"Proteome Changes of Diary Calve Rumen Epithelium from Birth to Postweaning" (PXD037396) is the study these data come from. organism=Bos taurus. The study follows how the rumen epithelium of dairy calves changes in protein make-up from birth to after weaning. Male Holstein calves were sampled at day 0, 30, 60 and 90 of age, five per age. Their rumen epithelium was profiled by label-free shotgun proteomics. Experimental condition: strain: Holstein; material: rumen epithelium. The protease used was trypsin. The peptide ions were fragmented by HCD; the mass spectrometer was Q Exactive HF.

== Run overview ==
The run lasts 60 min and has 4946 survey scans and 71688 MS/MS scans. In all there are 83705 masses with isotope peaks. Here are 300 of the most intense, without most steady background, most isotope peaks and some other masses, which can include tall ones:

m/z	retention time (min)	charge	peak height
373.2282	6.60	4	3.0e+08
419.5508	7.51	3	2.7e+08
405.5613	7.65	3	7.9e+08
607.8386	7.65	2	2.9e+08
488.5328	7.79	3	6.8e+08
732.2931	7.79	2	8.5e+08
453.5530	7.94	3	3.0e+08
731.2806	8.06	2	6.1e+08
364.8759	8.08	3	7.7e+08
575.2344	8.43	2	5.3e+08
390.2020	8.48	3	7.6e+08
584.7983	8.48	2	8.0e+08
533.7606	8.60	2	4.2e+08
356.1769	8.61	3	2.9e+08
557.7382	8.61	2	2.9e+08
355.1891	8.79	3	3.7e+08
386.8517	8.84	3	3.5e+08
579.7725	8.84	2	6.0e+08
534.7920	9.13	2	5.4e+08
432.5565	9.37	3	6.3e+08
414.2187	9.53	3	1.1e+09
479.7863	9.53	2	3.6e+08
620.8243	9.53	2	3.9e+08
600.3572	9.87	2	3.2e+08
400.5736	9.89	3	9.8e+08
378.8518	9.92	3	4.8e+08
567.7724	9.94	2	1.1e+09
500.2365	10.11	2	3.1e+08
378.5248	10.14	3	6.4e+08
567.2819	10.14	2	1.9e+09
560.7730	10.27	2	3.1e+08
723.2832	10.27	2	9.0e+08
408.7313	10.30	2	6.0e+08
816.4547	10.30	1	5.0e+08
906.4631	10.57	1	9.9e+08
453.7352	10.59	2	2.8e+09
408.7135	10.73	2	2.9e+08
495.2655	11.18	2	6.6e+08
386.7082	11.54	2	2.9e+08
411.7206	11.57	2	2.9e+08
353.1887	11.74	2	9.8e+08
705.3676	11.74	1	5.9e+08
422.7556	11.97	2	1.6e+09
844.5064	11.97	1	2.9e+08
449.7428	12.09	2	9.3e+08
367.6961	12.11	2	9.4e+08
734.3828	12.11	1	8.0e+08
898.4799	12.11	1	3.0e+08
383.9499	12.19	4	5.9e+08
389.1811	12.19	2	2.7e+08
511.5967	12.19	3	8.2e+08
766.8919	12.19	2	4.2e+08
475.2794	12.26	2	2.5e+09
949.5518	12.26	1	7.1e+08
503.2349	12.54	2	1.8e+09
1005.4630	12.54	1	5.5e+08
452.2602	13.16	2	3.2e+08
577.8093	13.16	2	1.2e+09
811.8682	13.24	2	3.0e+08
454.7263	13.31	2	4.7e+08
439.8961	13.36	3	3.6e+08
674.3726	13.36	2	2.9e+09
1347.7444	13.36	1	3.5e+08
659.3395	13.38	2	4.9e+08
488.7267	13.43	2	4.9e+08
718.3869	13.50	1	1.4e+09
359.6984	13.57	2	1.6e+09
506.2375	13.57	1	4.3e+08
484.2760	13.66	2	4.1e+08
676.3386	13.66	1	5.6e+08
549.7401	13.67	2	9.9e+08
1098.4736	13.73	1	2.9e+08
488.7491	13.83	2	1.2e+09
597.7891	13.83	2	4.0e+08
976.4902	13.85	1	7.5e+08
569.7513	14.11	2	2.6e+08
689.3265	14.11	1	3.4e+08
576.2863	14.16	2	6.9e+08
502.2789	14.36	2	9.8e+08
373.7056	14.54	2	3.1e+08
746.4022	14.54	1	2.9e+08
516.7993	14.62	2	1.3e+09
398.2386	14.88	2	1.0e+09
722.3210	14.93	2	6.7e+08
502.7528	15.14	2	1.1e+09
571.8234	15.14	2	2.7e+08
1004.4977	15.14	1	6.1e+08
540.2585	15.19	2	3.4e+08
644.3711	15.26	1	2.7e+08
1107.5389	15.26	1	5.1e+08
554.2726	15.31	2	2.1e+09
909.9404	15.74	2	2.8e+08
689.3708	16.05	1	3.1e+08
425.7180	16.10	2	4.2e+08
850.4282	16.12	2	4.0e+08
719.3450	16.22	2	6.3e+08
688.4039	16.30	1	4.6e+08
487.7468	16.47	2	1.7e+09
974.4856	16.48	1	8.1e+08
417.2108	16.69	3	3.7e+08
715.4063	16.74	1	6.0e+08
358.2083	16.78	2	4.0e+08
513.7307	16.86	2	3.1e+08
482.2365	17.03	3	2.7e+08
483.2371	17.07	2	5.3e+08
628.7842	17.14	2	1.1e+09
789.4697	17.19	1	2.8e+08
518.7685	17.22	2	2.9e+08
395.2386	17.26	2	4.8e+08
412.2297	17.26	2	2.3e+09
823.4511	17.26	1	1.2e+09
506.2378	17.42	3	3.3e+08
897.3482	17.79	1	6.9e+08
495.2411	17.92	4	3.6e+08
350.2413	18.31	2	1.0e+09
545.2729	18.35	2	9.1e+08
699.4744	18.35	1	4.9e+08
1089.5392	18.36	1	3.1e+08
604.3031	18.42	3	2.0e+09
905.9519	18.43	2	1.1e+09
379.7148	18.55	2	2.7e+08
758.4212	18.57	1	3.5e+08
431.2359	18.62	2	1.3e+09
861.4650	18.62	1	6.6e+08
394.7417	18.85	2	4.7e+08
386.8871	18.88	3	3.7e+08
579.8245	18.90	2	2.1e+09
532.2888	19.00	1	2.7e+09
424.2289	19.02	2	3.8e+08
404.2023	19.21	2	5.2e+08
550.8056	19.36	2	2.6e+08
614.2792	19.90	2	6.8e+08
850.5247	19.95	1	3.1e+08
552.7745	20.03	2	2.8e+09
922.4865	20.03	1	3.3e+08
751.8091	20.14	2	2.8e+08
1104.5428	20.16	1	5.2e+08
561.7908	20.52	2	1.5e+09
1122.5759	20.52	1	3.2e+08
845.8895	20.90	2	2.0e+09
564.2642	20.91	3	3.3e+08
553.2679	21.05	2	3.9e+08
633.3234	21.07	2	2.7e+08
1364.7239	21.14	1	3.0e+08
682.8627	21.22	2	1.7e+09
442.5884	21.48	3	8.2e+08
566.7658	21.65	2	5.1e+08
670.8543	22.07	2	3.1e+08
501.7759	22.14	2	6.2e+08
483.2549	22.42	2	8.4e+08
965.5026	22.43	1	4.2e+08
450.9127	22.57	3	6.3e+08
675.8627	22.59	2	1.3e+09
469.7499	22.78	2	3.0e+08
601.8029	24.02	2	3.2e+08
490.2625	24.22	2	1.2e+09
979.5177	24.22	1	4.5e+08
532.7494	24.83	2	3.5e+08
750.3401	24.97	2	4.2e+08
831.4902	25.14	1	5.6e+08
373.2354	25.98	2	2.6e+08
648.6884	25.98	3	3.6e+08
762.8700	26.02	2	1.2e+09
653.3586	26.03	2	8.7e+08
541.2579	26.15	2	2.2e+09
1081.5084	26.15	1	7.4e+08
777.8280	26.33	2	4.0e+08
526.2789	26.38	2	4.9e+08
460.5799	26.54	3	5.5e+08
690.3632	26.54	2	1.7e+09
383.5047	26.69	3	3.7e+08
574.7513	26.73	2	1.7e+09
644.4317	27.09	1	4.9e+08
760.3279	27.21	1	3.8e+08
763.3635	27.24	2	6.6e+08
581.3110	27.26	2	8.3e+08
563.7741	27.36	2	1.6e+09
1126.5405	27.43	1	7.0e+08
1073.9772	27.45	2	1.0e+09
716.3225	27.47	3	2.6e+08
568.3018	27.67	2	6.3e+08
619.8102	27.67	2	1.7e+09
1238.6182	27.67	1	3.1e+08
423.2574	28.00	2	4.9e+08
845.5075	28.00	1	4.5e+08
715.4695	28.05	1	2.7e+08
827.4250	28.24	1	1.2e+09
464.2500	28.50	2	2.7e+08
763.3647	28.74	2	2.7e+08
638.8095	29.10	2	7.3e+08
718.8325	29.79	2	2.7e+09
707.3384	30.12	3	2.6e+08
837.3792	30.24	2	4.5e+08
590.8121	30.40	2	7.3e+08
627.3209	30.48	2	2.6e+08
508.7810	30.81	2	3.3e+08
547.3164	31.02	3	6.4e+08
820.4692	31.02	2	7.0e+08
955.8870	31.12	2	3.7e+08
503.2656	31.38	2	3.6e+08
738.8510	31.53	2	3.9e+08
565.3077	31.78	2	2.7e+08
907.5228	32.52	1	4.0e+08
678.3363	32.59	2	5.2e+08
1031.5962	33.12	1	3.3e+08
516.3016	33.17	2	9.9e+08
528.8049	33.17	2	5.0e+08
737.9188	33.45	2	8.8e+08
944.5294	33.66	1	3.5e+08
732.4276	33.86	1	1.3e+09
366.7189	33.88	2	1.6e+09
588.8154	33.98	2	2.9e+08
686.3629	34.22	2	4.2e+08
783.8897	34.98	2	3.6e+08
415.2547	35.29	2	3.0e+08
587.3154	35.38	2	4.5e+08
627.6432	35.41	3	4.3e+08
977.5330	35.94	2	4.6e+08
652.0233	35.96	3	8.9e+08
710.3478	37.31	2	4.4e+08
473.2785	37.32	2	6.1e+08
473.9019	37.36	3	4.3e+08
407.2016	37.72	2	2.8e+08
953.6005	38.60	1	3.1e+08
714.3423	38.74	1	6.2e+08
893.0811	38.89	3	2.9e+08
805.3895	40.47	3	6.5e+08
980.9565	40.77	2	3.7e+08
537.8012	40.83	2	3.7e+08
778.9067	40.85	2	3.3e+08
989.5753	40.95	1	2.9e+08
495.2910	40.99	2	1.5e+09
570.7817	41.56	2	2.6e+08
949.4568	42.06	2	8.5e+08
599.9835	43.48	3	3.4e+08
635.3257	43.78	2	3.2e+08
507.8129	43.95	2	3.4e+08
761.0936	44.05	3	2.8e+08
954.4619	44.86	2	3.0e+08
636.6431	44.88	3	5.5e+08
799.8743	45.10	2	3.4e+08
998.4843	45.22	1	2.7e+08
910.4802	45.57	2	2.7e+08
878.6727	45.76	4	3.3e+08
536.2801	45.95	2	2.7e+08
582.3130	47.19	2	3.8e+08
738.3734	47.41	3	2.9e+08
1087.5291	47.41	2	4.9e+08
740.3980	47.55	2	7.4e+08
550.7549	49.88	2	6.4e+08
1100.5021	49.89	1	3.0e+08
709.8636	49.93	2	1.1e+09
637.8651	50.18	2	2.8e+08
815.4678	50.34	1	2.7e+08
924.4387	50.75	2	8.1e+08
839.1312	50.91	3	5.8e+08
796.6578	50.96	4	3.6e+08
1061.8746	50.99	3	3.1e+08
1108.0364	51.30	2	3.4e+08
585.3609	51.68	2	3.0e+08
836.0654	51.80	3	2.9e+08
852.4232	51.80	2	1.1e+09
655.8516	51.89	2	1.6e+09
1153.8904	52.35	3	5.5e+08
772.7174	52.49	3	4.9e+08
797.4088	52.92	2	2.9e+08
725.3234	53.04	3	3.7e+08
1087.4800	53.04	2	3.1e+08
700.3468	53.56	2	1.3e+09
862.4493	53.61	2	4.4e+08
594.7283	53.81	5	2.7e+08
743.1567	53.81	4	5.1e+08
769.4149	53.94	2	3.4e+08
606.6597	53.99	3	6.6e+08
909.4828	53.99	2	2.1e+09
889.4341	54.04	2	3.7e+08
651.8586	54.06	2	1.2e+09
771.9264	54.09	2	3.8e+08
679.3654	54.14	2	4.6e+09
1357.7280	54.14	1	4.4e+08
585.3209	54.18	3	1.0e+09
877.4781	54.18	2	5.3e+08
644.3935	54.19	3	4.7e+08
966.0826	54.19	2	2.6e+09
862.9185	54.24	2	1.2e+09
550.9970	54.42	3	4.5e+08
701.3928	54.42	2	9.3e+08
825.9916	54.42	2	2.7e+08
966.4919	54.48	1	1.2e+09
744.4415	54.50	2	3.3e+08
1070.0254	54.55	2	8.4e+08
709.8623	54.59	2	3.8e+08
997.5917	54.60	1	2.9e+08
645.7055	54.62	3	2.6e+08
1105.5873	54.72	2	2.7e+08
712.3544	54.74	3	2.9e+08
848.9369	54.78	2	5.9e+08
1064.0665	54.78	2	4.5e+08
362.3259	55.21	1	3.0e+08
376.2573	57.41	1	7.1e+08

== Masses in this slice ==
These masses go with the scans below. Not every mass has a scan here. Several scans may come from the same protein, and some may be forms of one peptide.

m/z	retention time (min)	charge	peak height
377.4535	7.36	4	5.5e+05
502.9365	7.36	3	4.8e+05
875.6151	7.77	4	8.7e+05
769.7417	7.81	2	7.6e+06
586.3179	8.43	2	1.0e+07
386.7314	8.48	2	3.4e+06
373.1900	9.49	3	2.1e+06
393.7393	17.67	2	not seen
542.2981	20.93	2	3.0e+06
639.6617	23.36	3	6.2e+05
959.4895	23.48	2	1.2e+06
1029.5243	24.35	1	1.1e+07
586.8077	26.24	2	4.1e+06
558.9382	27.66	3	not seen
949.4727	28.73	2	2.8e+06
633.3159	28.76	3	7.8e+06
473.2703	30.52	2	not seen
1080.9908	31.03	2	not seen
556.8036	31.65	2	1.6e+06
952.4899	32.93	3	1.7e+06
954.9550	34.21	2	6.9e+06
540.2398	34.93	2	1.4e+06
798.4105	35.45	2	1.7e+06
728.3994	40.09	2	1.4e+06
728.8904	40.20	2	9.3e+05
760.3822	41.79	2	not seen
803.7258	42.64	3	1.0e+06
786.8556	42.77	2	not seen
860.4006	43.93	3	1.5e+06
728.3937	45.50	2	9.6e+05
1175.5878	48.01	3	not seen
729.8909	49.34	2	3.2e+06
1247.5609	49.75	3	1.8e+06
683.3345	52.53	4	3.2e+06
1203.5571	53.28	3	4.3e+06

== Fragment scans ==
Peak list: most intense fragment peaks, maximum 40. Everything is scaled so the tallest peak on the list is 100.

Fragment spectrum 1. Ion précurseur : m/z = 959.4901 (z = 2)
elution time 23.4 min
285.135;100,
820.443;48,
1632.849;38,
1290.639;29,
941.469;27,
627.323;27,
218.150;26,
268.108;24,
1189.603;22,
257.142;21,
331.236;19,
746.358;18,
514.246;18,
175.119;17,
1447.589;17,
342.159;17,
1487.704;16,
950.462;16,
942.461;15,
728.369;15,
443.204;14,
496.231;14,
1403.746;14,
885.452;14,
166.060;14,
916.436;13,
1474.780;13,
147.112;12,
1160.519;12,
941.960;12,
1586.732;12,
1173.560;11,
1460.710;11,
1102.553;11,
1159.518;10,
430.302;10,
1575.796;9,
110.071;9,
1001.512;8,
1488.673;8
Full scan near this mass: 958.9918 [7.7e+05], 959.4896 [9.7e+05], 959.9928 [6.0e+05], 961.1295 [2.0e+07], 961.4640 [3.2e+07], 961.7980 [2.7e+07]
Peak annotations: [(147.112, "y1"), (218.150, "y2"), (331.236, "y3"), (430.302, "y4"), (1001.512, "y9"), (1102.553, "y10"), (1189.603, "y11"), (1290.639, "y12"), (1403.746, "y13"), (1474.780, "y14"), (1575.796, "y15"), (1632.849, "y16"), (885.452, "y17^2"), (285.135, "b2"), (342.159, "b3"), (443.204, "b4"), (514.246, "b5"), (627.323, "b6"), (728.369, "b7"), (916.436, "b9"), (1173.560, "b11"), (1487.704, "b14"), (1586.732, "b15"), (496.231, "b5-H2O"), (257.142, "a2"), (950.462, "parent-NH3^2"), (110.071, "imm(H)")]
Call: FHGTALTSTEQGQEVIAK with an M+1 precursor
Chance of being right: 0.99
Lower-ranked matches: none found
Protein: GDH/6PGL endoplasmic bifunctional protein (SPSB1, A0AAA9SPV0)

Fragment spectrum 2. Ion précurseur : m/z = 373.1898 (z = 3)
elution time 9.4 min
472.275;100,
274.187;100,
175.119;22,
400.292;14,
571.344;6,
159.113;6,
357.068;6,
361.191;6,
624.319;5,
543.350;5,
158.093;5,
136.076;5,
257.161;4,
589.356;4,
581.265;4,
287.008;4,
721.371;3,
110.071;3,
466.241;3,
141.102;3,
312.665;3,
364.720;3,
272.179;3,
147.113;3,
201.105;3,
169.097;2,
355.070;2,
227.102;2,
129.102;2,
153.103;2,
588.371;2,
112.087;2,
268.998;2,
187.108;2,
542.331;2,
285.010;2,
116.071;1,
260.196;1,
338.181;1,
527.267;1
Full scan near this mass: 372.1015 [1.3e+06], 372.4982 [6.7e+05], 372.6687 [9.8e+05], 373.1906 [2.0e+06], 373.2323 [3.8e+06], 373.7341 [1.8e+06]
Peak annotations: no assignments
Call: unknown

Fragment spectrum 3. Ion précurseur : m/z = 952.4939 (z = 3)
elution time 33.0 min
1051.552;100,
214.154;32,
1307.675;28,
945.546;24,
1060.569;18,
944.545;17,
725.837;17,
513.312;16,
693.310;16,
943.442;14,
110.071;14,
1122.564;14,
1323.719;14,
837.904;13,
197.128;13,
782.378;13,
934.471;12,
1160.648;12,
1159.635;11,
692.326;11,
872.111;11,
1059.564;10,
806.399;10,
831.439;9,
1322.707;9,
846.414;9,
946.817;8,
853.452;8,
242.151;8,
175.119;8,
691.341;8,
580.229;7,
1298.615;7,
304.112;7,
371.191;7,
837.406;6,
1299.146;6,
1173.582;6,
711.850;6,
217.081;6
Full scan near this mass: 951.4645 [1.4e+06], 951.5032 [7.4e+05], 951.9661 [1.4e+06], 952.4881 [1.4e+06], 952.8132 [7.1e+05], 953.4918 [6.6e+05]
Peak annotations: [(175.119, "y1"), (513.312, "y4"), (853.452, "y7"), (1051.552, "y9"), (1122.564, "y20^2"), (872.111, "y24^3"), (242.151, "b2"), (846.414, "b16^2"), (1299.146, "y24-NH3^2"), (806.399, "b8-H2O"), (837.406, "b16-H2O^2"), (837.904, "b16-NH3^2"), (214.154, "a2"), (946.817, "parent-NH3^3"), (371.191, "internal PTAT"), (110.071, "imm(H)")]
Call: QLPTATPDKTEVTGDHIPTPQDLPQR
Chance of being right: 0.90
Lower-ranked matches: none found
Protein: cAMP-regulated phosphoprotein 19 (ARPP19, Q28055)
Likely also present: TDSFEYVDPVDGTVTKK, 2+, precursor 950.96. Ions: b2 217.081, b3 304.112, b5 580.229, y9 944.545, y10 1059.564

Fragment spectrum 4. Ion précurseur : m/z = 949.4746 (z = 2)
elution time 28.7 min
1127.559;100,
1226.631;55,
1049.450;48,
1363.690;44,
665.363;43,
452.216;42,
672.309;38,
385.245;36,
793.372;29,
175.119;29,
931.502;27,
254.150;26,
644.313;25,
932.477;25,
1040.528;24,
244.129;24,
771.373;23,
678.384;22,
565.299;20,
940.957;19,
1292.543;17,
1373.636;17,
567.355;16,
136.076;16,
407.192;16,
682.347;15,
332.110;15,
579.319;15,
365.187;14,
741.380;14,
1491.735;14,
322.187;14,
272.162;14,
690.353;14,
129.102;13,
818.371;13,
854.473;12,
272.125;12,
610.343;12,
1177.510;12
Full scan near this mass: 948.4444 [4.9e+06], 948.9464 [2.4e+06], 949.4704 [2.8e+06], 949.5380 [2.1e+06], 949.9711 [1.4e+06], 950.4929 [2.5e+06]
Peak annotations: [(175.119, "y1"), (610.343, "y6"), (741.380, "y7"), (854.473, "y8"), (1040.528, "y10"), (1127.559, "y11"), (1226.631, "y12"), (1363.690, "y13"), (682.347, "y13^2"), (1491.735, "y14"), (244.129, "b3"), (407.192, "b4"), (672.309, "b6"), (771.373, "b7"), (644.313, "a6"), (940.957, "parent-NH3^2"), (322.187, "internal HAI"), (136.076, "imm(Y)")]
Call: SGVYQHVSGEIMGGHAIR
Chance of being right: 0.99
Lower-ranked matches: none found
Protein: Cathepsin B (CTSB, P07688)

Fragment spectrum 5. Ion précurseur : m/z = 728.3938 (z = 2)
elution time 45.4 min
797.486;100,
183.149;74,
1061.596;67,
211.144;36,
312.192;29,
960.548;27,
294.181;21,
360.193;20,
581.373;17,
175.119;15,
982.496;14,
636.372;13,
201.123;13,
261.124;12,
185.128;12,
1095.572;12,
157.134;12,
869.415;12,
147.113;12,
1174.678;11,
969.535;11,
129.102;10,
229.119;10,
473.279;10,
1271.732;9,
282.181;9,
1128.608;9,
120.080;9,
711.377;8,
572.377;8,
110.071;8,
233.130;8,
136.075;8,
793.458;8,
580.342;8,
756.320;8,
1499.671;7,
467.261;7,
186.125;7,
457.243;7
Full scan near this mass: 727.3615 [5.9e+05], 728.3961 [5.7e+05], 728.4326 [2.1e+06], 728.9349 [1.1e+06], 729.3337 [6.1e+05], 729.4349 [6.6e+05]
Peak annotations: [(175.119, "y1"), (581.373, "y5"), (793.458, "y7"), (1128.608, "y10"), (229.119, "b2"), (201.123, "a2"), (120.080, "imm(F)")]
Call: EVVSFTPDPLPVR
Chance of being right: 0.75
Lower-ranked matches: none found
Protein: Cytosolic endo-beta-N-acetylglucosaminidase (ENGASE, E1BE05), if the peptide is right
Likely also present: LAPITYPQGLALAK, 2+, precursor 728.43. Ions: y1 147.113, b2 185.128, b3 282.181, y6 572.377, y8 797.486, y9 960.548, y10 1061.596, y11 1174.678, y12 1271.732

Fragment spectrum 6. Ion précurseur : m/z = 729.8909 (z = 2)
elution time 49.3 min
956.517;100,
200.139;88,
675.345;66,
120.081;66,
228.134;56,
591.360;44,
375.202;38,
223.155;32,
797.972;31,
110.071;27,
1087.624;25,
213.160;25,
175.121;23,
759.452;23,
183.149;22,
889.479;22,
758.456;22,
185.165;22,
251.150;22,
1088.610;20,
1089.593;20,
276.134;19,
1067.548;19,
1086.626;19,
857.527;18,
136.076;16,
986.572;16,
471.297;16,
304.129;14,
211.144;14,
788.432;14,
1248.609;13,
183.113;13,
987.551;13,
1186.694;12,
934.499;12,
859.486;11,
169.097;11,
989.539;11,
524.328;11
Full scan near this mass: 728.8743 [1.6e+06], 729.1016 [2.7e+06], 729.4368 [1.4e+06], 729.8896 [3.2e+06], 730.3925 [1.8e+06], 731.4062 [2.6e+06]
Peak annotations: [(675.345, "y6"), (788.432, "y7"), (956.517, "y9"), (228.134, "b2"), (375.202, "b3"), (1067.548, "y10-NH3"), (200.139, "a2"), (169.097, "internal PA"), (183.149, "internal LP-CO"), (211.144, "internal LP"), (276.134, "internal FQ"), (120.081, "imm(F)")]
Call: NLFQPALPSASWK
Chance of being right: 0.90
Lower-ranked matches: none found
Protein: GDH/6PGL endoplasmic bifunctional protein (SPSB1, A0AAA9SPV0)

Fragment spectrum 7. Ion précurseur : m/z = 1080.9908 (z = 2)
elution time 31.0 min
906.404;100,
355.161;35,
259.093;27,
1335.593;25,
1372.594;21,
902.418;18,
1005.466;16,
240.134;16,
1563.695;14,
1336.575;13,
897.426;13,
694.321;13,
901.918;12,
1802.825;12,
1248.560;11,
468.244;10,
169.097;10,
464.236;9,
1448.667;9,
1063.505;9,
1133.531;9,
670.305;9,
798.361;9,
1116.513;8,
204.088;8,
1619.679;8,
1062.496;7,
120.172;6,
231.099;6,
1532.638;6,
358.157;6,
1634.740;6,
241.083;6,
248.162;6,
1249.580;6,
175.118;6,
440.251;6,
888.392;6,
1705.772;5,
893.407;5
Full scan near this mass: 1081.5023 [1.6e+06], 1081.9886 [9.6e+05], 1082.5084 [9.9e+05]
Peak annotations: [(248.162, "y2"), (464.236, "y4"), (694.321, "y6"), (906.404, "y8"), (1005.466, "y9"), (1133.531, "y10"), (1248.560, "y11"), (1335.593, "y12"), (1448.667, "y13"), (1563.695, "y14"), (1634.740, "y15"), (1705.772, "y16"), (1802.825, "y17"), (901.918, "y17^2"), (259.093, "b2"), (358.157, "b3"), (888.392, "y8-H2O"), (1116.513, "y10-NH3"), (893.407, "y17-NH3^2"), (241.083, "b2-H2O"), (231.099, "a2"), (169.097, "internal PA"), (240.134, "internal PAA"), (355.161, "internal PAAD"), (468.244, "internal PAADL"), (902.418, "y17^2 13C")]
Call: EEVPAADLSDQVPDTESETK with an M+1 precursor
Chance of being right: 0.90
Lower-ranked matches: none found
Protein: Complement C3 (C3, Q2UVX4)

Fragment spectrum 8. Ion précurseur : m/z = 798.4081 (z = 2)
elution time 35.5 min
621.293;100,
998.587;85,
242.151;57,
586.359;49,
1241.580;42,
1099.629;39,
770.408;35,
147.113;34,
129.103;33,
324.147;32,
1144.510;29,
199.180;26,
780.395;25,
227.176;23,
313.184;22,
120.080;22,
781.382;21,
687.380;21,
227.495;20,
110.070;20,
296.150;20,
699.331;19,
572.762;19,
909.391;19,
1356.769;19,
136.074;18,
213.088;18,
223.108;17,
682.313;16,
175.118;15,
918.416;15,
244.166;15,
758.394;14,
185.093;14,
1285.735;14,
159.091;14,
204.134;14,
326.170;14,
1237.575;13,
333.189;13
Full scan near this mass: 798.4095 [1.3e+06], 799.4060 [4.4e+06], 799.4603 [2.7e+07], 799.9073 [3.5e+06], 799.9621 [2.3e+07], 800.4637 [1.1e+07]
Peak annotations: no assignments
Call: not identified

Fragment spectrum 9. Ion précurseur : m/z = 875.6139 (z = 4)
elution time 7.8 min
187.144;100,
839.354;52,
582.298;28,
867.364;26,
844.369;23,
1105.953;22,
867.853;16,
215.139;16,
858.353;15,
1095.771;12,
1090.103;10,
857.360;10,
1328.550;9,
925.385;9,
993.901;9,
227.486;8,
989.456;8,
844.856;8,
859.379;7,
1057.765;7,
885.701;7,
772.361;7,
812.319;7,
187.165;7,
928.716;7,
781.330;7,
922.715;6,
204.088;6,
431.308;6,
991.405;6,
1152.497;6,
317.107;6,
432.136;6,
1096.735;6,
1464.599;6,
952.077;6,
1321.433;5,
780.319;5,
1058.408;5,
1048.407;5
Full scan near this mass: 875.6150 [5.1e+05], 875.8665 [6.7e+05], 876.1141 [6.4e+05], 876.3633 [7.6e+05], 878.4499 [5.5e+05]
Peak annotations: [(772.361, "y7"), (781.330, "y14^2"), (867.364, "y16^2"), (1105.953, "y20^2"), (780.319, "y21^3"), (885.701, "y24^3"), (952.077, "y26^3"), (215.139, "b2"), (844.369, "b9"), (858.353, "y16-H2O^2"), (187.144, "a2"), (317.107, "internal DSN")]
Call: TLNGGSDAQDSNQPQHN(deam)GDSNEESKDNHEASSK with an M+1 precursor
Chance of being right: 0.75
Lower-ranked matches: none found
Protein: PC4 and SFRS1-interacting protein (PSIP1, Q8MJG1), if the peptide is right

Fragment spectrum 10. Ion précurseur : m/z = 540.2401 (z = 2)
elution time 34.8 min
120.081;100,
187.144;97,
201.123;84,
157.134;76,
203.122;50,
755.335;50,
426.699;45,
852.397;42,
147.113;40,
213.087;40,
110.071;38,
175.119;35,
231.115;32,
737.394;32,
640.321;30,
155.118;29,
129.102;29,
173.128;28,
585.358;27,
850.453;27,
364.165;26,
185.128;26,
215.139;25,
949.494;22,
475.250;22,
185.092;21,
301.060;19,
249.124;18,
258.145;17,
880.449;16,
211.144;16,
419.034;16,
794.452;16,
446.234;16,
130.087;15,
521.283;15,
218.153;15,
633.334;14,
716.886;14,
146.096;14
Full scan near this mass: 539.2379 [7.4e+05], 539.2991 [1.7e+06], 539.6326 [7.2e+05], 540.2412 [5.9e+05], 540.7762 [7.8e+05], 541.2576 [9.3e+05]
Peak annotations: no assignments
Call: unassigned

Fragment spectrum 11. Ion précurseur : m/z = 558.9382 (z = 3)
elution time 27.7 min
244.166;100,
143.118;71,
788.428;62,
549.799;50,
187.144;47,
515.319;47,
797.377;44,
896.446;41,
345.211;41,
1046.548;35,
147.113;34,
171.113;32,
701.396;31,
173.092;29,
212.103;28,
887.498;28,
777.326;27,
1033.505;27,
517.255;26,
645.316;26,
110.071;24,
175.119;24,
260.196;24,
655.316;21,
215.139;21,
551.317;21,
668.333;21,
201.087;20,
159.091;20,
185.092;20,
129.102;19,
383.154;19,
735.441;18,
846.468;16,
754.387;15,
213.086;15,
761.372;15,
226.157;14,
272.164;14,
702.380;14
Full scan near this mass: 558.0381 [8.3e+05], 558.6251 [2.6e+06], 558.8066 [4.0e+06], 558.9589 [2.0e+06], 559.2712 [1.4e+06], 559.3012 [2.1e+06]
Peak annotations: no assignments
Call: no peptide assigned
Several fragments fit a peptide of similar m/z: QTVSWAVTPK, 2+, precursor 558.80. Ions: y1 147.113, y2 244.166, y3 345.211, y5 515.319, y6 701.396, y7 788.428, y8 887.498

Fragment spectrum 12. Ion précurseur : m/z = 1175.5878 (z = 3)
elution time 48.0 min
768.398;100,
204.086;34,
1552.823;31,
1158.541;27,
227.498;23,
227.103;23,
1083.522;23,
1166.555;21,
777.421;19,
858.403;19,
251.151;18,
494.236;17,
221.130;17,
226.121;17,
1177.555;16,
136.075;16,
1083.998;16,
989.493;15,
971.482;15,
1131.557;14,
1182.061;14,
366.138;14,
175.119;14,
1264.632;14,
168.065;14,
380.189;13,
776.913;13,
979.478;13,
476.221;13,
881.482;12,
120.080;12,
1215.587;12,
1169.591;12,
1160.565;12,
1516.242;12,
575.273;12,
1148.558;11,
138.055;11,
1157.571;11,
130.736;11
Peak annotations: [(175.119, "y1"), (1552.823, "y13"), (776.913, "y13^2"), (251.151, "b2"), (380.189, "b3"), (494.236, "b4"), (979.478, "b9"), (1264.632, "b12"), (768.398, "y13-NH3^2"), (476.221, "b4-H2O"), (1131.557, "b11-H2O"), (1169.591, "parent-NH3^3"), (136.075, "imm(Y)"), (777.421, "y13^2 13C")]
Call: IHENPSTSLLGDSPGTYTTPEEDELKELPVVR with an M+1 precursor
Chance of being right: 0.60
Lower-ranked matches: none found
Protein: Mitochondrial antiviral-signaling protein (MAVS, A0A3Q1MIH6), if the peptide is right

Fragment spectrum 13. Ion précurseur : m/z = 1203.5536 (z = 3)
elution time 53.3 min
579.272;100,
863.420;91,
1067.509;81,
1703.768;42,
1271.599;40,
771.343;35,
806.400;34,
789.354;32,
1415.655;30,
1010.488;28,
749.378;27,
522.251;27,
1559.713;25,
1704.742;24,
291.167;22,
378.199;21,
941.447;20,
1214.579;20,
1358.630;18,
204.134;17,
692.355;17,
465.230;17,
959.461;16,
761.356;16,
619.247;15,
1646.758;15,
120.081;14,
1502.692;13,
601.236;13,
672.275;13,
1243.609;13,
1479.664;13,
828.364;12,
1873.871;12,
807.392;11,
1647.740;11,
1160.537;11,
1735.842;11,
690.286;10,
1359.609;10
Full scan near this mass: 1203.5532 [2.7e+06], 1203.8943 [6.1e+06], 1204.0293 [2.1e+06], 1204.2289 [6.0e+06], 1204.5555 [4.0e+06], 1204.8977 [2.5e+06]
Peak annotations: [(959.461, "y17^2"), (619.247, "b6"), (601.236, "b6-H2O")]
Call: MSDGLDNEEKPPAPPLRMNSNNRDSSALNHSSK
Chance of being right: 0.25
Lower-ranked matches: none found

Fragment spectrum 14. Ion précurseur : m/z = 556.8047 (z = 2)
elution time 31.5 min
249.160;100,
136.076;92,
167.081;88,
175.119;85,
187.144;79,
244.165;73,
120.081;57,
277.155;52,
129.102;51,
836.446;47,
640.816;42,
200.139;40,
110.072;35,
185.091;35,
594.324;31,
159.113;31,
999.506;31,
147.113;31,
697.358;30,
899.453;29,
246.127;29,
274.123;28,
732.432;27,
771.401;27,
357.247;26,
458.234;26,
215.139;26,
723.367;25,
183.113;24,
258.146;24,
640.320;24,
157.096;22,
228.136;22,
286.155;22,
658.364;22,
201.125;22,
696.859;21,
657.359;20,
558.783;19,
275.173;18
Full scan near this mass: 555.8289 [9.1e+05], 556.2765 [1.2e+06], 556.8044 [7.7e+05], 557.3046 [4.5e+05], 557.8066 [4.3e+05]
Peak annotations: [(147.113, "y1"), (275.173, "y2"), (594.324, "y5"), (723.367, "y6"), (836.446, "y7"), (999.506, "y8"), (277.155, "b2"), (129.102, "y1-H2O"), (258.146, "y2-NH3"), (249.160, "a2"), (136.076, "imm(Y)")]
Call: LYLEYGVQK
Chance of being right: 0.99
Lower-ranked matches: none found
Protein: Interleukin-1 receptor accessory protein (IL1RAP, A0A3Q1MKU4)

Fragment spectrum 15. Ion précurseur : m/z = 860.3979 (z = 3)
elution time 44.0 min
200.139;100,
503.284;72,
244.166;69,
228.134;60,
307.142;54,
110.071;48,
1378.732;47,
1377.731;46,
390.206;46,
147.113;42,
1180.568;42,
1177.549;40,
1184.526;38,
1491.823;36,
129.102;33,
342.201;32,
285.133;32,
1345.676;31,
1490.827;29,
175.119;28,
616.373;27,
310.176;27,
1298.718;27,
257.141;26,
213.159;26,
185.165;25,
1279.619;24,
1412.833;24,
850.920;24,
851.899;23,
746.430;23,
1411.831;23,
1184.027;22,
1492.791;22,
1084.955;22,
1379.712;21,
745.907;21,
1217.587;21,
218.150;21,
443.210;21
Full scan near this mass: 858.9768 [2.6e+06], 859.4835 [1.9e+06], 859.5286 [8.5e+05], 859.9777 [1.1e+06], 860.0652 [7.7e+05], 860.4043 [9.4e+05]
Peak annotations: [(147.113, "y1"), (310.176, "y2"), (285.133, "b2"), (129.102, "y1-H2O"), (257.141, "a2"), (110.071, "imm(H)")]
Call: HFGC(cam)SSYSVANNEKEIMAEIYK with an M+2 precursor
Chance of being right: 0.35
Lower-ranked matches: none found
Protein: Cathepsin B (CTSB, P07688), if the peptide is right

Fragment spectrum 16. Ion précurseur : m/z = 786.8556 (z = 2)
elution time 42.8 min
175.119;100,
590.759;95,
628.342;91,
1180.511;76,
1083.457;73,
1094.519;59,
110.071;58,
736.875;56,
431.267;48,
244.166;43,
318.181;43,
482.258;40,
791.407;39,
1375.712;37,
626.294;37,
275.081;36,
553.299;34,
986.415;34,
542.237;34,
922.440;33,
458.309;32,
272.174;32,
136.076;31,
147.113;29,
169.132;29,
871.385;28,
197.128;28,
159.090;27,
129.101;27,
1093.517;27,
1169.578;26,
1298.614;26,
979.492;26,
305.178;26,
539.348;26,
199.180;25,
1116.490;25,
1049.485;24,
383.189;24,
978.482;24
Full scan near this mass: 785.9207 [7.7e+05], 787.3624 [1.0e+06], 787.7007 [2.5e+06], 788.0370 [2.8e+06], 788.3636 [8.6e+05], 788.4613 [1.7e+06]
Peak annotations: [(147.113, "y1"), (626.294, "y5"), (1169.578, "y10"), (1298.614, "y11"), (275.081, "b2"), (129.101, "y1-H2O"), (136.076, "imm(Y)")]
Call: NC(cam)ETDTLINYMAK
Chance of being right: 0.90
Lower-ranked matches: none found
Protein: SEC24 homolog C, COPII coat complex component (SEC24C, E1BIU0)

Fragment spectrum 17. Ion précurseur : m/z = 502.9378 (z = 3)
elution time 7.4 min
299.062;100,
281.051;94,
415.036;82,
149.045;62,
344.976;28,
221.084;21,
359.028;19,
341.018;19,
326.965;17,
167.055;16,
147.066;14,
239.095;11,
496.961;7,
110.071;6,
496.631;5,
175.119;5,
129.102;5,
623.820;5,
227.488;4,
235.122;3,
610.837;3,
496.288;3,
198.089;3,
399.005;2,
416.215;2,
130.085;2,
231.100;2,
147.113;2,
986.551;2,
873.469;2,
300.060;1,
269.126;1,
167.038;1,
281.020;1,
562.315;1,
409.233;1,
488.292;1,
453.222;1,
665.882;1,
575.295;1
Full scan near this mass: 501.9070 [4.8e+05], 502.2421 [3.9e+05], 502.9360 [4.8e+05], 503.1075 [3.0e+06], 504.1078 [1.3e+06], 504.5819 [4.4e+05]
Peak annotations: [(147.113, "y1"), (873.469, "y7"), (986.551, "y8"), (562.315, "y9^2"), (610.837, "y10^2"), (129.102, "y1-H2O"), (130.085, "y1-NH3"), (198.089, "b3-H2O"), (269.126, "b4-H2O"), (110.071, "imm(H)")]
Call: AGSAPHLTHHTLHK
Chance of being right: 0.90
Lower-ranked matches: none found
Protein: Queuine tRNA-ribosyltransferase accessory subunit 2 (QTRT2, A0AAA9SYU6)

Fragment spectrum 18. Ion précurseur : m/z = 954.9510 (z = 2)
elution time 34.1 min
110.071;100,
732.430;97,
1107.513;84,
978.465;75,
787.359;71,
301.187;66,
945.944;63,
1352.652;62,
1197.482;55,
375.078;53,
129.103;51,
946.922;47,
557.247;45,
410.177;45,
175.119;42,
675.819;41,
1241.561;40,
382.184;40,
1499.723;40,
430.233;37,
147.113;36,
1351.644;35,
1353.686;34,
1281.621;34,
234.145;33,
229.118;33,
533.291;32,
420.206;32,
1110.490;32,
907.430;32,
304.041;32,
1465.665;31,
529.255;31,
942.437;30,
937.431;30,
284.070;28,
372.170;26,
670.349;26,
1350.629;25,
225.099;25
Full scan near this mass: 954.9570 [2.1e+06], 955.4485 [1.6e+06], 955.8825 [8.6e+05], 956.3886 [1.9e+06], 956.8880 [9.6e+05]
Peak annotations: [(147.113, "y1"), (234.145, "y2"), (420.206, "y4"), (533.291, "y5"), (670.349, "y6"), (1281.621, "y11"), (1352.652, "y12"), (1499.723, "y13"), (410.177, "b4"), (557.247, "b5"), (1110.490, "b10"), (129.103, "y1-H2O"), (382.184, "a4"), (529.255, "a5"), (945.944, "parent-H2O^2"), (372.170, "internal SHF"), (110.071, "imm(H)")]
Call: ANSHFATAFYQ(deam)HLADSK
Chance of being right: 0.98
Lower-ranked matches: none found
Protein: Antithrombin-III (SERPINC1, P41361)

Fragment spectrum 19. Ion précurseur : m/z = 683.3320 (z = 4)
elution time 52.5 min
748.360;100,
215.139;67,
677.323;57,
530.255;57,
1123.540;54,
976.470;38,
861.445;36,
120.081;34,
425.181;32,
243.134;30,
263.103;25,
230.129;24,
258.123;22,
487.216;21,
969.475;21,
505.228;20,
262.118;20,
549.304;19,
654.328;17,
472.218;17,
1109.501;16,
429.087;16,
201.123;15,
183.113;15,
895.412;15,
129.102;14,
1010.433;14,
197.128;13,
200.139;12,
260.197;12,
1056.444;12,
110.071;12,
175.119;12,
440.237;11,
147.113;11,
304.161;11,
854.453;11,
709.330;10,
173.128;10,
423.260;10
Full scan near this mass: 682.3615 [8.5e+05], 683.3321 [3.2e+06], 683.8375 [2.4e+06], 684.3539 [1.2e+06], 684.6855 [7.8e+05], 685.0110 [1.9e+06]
Peak annotations: [(175.119, "y1"), (440.237, "y4"), (654.328, "y6"), (854.453, "y8"), (969.475, "y9"), (472.218, "b4-H2O"), (1056.444, "b9-NH3"), (200.139, "a2"), (110.071, "imm(H)"), (120.081, "imm(F)")]
Call: QVFDSLHMDPYDLTVDSLDVHAGR
Chance of being right: 0.60
Lower-ranked matches: none found
Protein: AMP deaminase (AMPD3, E1BA23), if the peptide is right

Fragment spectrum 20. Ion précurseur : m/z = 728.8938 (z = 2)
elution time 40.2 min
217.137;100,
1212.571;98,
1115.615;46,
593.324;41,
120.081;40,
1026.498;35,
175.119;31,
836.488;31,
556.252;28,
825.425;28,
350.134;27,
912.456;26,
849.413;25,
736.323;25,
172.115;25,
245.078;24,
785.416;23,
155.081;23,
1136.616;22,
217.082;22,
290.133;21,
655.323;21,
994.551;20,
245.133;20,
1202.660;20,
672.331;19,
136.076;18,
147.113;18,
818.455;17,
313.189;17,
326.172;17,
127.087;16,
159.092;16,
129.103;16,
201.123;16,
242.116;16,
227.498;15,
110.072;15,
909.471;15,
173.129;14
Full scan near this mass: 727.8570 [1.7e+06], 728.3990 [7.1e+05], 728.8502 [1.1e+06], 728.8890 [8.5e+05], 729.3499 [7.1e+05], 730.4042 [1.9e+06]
Peak annotations: no assignments
Call: no reliable match

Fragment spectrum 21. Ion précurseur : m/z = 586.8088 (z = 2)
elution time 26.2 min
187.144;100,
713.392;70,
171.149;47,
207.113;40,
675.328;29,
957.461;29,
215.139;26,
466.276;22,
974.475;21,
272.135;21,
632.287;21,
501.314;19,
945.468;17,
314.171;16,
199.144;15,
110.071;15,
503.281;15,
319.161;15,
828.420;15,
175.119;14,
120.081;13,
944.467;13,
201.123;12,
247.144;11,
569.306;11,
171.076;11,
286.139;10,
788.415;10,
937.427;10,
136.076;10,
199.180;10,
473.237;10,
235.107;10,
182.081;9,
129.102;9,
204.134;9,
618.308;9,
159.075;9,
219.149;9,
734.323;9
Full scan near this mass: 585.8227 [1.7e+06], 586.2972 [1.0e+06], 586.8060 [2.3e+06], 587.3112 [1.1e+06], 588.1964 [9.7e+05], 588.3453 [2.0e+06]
Peak annotations: [(503.281, "y4"), (129.102, "y1-H2O")]
Call: IADQLEELNK
Chance of being right: 0.60
Lower-ranked matches: none found
Protein: BAG family molecular chaperone regulator 1 (BAG1, A0AAA9S5M1), if the peptide is right
Likely also present: TLEDPDLNVR, 2+, precursor 586.30. Ions: y1 175.119, b2 215.139, y4 501.314, y6 713.392, y7 828.420, y8 957.461

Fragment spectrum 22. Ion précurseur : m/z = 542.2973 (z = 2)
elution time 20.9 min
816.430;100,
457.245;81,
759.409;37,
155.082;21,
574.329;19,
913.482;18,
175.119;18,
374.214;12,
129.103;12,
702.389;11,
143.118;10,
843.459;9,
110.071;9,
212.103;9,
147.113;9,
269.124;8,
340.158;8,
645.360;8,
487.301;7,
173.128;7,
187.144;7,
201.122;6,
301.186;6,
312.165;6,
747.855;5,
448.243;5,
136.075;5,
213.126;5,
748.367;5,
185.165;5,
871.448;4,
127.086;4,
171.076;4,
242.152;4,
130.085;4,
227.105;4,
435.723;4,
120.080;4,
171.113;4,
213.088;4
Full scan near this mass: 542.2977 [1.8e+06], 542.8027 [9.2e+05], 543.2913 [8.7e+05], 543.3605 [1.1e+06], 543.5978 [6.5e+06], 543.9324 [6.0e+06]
Peak annotations: [(175.119, "y1"), (374.214, "y4"), (487.301, "y5"), (574.329, "y6"), (645.360, "y7"), (702.389, "y8"), (759.409, "y9"), (816.430, "y10"), (913.482, "y11"), (457.245, "y11^2"), (171.113, "b2"), (448.243, "y11-H2O^2"), (143.118, "a2"), (127.086, "internal PG-CO"), (155.082, "internal PG"), (173.128, "internal SL-CO"), (201.122, "internal SL"), (212.103, "internal PGG"), (269.124, "internal PGGG"), (340.158, "internal PGGGA")]
Call: GLPGGGASLGAAR
Chance of being right: 0.99
Lower-ranked matches: none found
Protein: V-type proton ATPase subunit B, kidney isoform (ATP6V1B1, P31407)

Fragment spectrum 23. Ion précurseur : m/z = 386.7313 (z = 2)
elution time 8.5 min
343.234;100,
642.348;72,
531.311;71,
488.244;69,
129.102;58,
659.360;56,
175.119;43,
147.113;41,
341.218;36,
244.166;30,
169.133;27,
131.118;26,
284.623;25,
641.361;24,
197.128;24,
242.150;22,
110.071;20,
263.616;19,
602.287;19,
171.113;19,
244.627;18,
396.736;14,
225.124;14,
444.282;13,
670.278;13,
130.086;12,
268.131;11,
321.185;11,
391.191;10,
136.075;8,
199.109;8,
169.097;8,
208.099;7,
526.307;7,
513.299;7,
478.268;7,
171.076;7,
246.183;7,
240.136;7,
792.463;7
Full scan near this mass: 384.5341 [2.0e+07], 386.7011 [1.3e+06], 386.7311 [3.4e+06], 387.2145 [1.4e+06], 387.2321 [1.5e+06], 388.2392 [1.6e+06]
Peak annotations: [(147.113, "y1"), (246.183, "y2"), (343.234, "y3"), (444.282, "y4"), (531.311, "y5"), (242.150, "b2"), (129.102, "y1-H2O"), (130.086, "y1-NH3"), (513.299, "y5-H2O"), (641.361, "y6-H2O"), (642.348, "y6-NH3"), (321.185, "y6-H2O^2"), (225.124, "b2-NH3"), (169.133, "internal PV-CO"), (171.113, "internal TP-CO"), (197.128, "internal PV"), (199.109, "internal TP")]
Call: IQSTPVK
Chance of being right: 0.99
Lower-ranked matches: none found
Protein: small monomeric GTPase (RAB1A, A0A3Q1N147)

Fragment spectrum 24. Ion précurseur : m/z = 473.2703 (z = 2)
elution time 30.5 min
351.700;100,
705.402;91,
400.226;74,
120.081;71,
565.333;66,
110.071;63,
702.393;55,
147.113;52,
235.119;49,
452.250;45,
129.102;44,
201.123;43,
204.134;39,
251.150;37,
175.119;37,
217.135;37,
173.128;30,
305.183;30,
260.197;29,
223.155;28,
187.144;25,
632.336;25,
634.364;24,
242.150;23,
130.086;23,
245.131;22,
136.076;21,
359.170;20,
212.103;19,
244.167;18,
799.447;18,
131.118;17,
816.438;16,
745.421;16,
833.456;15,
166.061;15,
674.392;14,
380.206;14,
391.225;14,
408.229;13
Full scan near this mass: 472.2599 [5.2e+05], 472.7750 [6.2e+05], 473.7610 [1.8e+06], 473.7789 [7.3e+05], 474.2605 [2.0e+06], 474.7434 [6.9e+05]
Peak annotations: [(147.113, "y1"), (632.336, "y6"), (745.421, "y7"), (201.123, "b2"), (799.447, "b8"), (129.102, "y1-H2O"), (130.086, "y1-NH3"), (634.364, "b7-H2O"), (173.128, "a2"), (120.081, "imm(F)")]
Call: VTLSGPPFK
Chance of being right: 0.70
Lower-ranked matches: HPRIHTGK (0.05)
Different peptides fit this precursor.
Protein: Ferric-chelate reductase 1 (FRRS1, A2VE04), if the peptide is right

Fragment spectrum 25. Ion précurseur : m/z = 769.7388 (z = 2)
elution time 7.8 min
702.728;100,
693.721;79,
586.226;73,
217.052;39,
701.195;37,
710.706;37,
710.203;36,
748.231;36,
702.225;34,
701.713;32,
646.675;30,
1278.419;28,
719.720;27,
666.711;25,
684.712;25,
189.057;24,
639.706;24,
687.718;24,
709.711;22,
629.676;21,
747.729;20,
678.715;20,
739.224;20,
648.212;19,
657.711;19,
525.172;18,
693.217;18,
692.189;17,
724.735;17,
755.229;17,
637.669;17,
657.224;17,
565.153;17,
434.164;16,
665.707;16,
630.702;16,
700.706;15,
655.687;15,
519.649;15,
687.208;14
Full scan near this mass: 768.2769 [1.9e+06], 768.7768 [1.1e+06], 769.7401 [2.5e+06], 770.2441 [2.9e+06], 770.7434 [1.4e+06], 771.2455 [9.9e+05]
Peak annotations: no assignments
Call: unidentified

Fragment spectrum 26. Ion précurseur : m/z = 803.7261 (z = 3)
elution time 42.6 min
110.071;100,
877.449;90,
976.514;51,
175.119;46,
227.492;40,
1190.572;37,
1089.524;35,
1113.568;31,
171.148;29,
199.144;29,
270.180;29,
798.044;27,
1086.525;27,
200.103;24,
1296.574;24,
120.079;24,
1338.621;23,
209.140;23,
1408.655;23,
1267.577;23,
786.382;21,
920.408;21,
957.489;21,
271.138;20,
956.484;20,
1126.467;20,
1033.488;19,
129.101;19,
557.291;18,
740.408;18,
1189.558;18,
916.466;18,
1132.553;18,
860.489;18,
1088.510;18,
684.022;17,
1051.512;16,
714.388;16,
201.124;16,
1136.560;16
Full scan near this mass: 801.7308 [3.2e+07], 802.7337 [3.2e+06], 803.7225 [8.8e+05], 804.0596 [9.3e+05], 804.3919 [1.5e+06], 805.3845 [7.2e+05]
Peak annotations: [(175.119, "y1"), (714.388, "y6"), (877.449, "y7"), (976.514, "y8"), (1113.568, "y9"), (557.291, "y9^2"), (956.484, "y17^2"), (1089.524, "y19^2"), (1126.467, "b10"), (1296.574, "b12"), (798.044, "parent-NH3^3"), (201.124, "internal TV"), (110.071, "imm(H)")]
Call: AC(cam)EHTVLADEVAHVYQSNLPR
Chance of being right: 0.90
Lower-ranked matches: none found
Protein: Mitochondrial antiviral-signaling protein (MAVS, A0A3Q1MIH6)
Likely also present: VVAFTGDNPASLAGMR, 2+, precursor 803.41. Ions: b2 199.144, b3 270.180, y9 916.466, y11 1088.510, y12 1189.558

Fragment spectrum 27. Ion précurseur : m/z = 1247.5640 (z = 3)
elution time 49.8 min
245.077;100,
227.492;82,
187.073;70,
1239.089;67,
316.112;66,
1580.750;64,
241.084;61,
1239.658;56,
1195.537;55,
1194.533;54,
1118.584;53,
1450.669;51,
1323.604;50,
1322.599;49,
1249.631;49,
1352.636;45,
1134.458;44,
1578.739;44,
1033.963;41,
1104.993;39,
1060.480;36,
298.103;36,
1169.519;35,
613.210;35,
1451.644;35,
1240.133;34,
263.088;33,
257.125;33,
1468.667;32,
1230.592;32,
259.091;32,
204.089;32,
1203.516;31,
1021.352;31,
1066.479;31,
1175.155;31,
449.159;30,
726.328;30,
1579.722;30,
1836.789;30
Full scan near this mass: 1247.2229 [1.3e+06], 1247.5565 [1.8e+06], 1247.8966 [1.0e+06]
Peak annotations: [(263.088, "y2"), (449.159, "y4"), (1021.352, "y9"), (1134.458, "y10"), (1066.479, "b9"), (1194.533, "b10"), (1322.599, "b11"), (1451.644, "b12"), (726.328, "b12^2"), (1579.722, "b13"), (1836.789, "b15"), (1033.963, "b17^2"), (1104.993, "b19^2"), (245.077, "y2-H2O"), (1060.480, "b18-H2O^2"), (1195.537, "b10 13C"), (1323.604, "b11 13C")]
Call: AAC(cam)EQLHQQQQQ(deam)QQEETAAATLLLQGEEEGEED
Chance of being right: 0.50
Lower-ranked matches: AAC(cam)EQLHQQQQ(deam)QQQEETAAATLLLQGEEEGEED (0.15); AAC(cam)EQLHQQQ(deam)QQQQEETAAATLLLQGEEEGEED (0.10)
Localization is not certain.
Protein: Purine rich element binding protein A (PURA, A0ABI0P7B4), if the peptide is right

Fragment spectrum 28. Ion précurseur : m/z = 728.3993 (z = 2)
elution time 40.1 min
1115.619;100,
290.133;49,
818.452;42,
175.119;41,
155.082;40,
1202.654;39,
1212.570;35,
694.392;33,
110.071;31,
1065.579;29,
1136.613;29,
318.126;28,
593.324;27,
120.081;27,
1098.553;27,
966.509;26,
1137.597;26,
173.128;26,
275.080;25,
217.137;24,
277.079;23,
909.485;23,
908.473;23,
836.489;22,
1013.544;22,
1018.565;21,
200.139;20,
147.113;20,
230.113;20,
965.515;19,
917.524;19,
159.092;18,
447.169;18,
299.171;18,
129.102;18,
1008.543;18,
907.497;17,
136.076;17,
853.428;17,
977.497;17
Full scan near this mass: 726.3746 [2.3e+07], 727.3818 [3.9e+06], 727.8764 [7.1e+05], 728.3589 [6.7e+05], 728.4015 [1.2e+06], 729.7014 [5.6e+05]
Peak annotations: [(175.119, "y1"), (818.452, "y7"), (917.524, "y8"), (1018.565, "y9"), (1115.619, "y10"), (1202.654, "y11"), (155.082, "b2"), (593.324, "y11-NH3^2"), (120.081, "imm(F)")]
Call: GPVSPTVSFQPLAR
Chance of being right: 0.99
Lower-ranked matches: none found
Protein: Mitochondrial antiviral-signaling protein (MAVS, A0A3Q1MIH6)

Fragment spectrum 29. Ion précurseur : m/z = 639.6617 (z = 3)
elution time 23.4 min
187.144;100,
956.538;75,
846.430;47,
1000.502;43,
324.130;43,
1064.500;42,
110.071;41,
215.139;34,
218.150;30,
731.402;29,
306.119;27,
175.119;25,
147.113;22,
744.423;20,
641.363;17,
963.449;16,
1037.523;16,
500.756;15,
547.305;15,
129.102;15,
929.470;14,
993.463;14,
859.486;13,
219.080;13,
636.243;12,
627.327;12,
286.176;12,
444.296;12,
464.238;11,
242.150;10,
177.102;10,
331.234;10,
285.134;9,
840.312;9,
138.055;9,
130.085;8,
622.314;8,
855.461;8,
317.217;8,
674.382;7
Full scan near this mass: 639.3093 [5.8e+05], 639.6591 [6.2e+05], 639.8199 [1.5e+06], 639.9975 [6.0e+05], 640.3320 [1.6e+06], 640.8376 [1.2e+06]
Peak annotations: [(147.113, "y1"), (218.150, "y2"), (331.234, "y3"), (744.423, "y7"), (285.134, "b2"), (627.327, "b6"), (129.102, "y1-H2O"), (130.085, "y1-NH3"), (855.461, "y8-NH3"), (110.071, "imm(H)")]
Call: FHGTALTSTEQGQEVIAK
Chance of being right: 0.90
Lower-ranked matches: none found
Protein: GDH/6PGL endoplasmic bifunctional protein (SPSB1, A0AAA9SPV0)
Likely also present: GEHPGLSIGDVAK, 2+, precursor 640.34. Ions: y3 317.217, b3 324.130, y9 859.486, y10 956.538, b10 963.449

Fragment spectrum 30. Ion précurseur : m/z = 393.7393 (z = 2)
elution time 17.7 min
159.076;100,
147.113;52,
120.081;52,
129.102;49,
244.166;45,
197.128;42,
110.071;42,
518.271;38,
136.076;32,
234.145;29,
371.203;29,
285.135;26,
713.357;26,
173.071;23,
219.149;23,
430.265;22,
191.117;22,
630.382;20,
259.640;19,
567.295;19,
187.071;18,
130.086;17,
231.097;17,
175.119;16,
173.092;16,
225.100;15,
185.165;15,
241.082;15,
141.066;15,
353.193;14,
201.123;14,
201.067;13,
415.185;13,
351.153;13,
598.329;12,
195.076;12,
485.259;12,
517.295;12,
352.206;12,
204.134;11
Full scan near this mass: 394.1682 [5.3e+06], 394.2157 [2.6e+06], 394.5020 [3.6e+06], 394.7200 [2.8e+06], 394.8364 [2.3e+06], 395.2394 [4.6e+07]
Peak annotations: [(147.113, "y1"), (430.265, "y4"), (517.295, "y5"), (630.382, "y6"), (130.086, "y1-NH3"), (129.102, "a2")]
Call: GVLSSPVK
Chance of being right: 0.98
Lower-ranked matches: none found
Protein: SEC24 homolog C, COPII coat complex component (SEC24C, E1BIU0)

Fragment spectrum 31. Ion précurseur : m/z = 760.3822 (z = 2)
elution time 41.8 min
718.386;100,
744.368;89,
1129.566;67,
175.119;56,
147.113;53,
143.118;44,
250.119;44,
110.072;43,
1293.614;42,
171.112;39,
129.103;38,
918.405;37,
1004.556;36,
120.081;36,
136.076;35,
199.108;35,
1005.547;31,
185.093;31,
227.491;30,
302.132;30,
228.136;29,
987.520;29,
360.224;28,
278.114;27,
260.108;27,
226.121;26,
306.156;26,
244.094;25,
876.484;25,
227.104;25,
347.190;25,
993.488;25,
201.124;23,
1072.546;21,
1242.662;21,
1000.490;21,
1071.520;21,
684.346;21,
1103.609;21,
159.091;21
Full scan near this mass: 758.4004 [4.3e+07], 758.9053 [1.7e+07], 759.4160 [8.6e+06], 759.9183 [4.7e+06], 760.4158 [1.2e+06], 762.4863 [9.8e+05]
Peak annotations: [(175.119, "y1"), (684.346, "y6"), (1072.546, "y10"), (1129.566, "y11"), (1242.662, "y12"), (278.114, "b2"), (260.108, "b2-H2O"), (250.119, "a2"), (228.136, "internal LGG"), (110.072, "imm(H)"), (120.081, "imm(F)"), (136.076, "imm(Y)")]
Call: NYLGGFALSVAHDR
Chance of being right: 0.90
Lower-ranked matches: none found
Protein: Tyrosine-protein kinase (SYK, A0A3Q1MHG9)

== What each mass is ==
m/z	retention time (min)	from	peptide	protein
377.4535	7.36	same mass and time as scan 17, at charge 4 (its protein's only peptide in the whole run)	AGSAPHLTHHTLHK	QTRT2 (rests on one peptide)
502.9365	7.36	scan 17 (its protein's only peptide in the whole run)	AGSAPHLTHHTLHK	QTRT2 (rests on one peptide)
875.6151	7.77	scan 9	TLNGGSDAQDSNQPQHN(deam)GDSNEESKDNHEASSK with an M+1 precursor (uncertain)	PSIP1, if the peptide is right
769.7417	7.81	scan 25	unknown	-
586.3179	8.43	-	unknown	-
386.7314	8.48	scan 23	IQSTPVK	RAB1A
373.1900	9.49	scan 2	unknown	-
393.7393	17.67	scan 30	GVLSSPVK	SEC24C
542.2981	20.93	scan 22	GLPGGGASLGAAR	ATP6V1B1
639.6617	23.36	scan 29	FHGTALTSTEQGQEVIAK	SPSB1
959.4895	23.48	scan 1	FHGTALTSTEQGQEVIAK with an M+1 precursor	SPSB1
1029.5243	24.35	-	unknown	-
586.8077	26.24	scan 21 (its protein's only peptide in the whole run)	IADQLEELNK (uncertain)	BAG1, if the peptide is right (rests on one peptide)
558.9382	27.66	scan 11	unknown	-
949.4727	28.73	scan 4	SGVYQHVSGEIMGGHAIR	CTSB
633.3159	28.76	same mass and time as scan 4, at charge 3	SGVYQHVSGEIMGGHAIR	CTSB
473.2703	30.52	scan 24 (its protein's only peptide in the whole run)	VTLSGPPFK (uncertain)	FRRS1, if the peptide is right (rests on one peptide)
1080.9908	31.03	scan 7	EEVPAADLSDQVPDTESETK with an M+1 precursor	C3
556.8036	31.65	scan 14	LYLEYGVQK	IL1RAP
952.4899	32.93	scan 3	QLPTATPDKTEVTGDHIPTPQDLPQR	ARPP19
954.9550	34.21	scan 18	ANSHFATAFYQ(deam)HLADSK	SERPINC1
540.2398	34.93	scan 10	unknown	-
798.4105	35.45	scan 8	unknown	-
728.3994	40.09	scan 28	GPVSPTVSFQPLAR	MAVS
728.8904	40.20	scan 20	unknown	-
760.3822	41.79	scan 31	NYLGGFALSVAHDR	SYK
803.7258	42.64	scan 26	AC(cam)EHTVLADEVAHVYQSNLPR	MAVS
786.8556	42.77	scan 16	NC(cam)ETDTLINYMAK	SEC24C
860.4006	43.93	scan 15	HFGC(cam)SSYSVANNEKEIMAEIYK with an M+2 precursor (only a guess)	CTSB, if the peptide is right
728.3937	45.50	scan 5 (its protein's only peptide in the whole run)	EVVSFTPDPLPVR (uncertain)	ENGASE, if the peptide is right (rests on one peptide)
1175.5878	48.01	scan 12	IHENPSTSLLGDSPGTYTTPEEDELKELPVVR with an M+1 precursor (uncertain)	MAVS, if the peptide is right
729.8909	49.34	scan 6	NLFQPALPSASWK	SPSB1
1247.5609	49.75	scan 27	AAC(cam)EQLHQQQQQ(deam)QQEETAAATLLLQGEEEGEED (uncertain)	PURA, if the peptide is right
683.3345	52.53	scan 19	QVFDSLHMDPYDLTVDSLDVHAGR (uncertain)	AMPD3, if the peptide is right
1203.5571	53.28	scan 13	MSDGLDNEEKPPAPPLRMNSNNRDSSALNHSSK (only a guess)	-

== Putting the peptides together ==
- Scans 1, 6 and 29: 2 peptides of GDH/6PGL endoplasmic bifunctional protein (SPSB1, A0AAA9SPV0). These scans cover residues 74-91 and 429-441 of its 804 residues.
- Scans 16 and 30: 2 peptides of SEC24 homolog C, COPII coat complex component (SEC24C, E1BIU0). These scans cover residues 864-876 and 881-888 of its 1117 residues.
- Scans 26 and 28: 2 peptides of Mitochondrial antiviral-signaling protein (MAVS, A0A3Q1MIH6). These scans cover residues 173-193 and 313-326 of its 615 residues. Scan 12 may belong here too.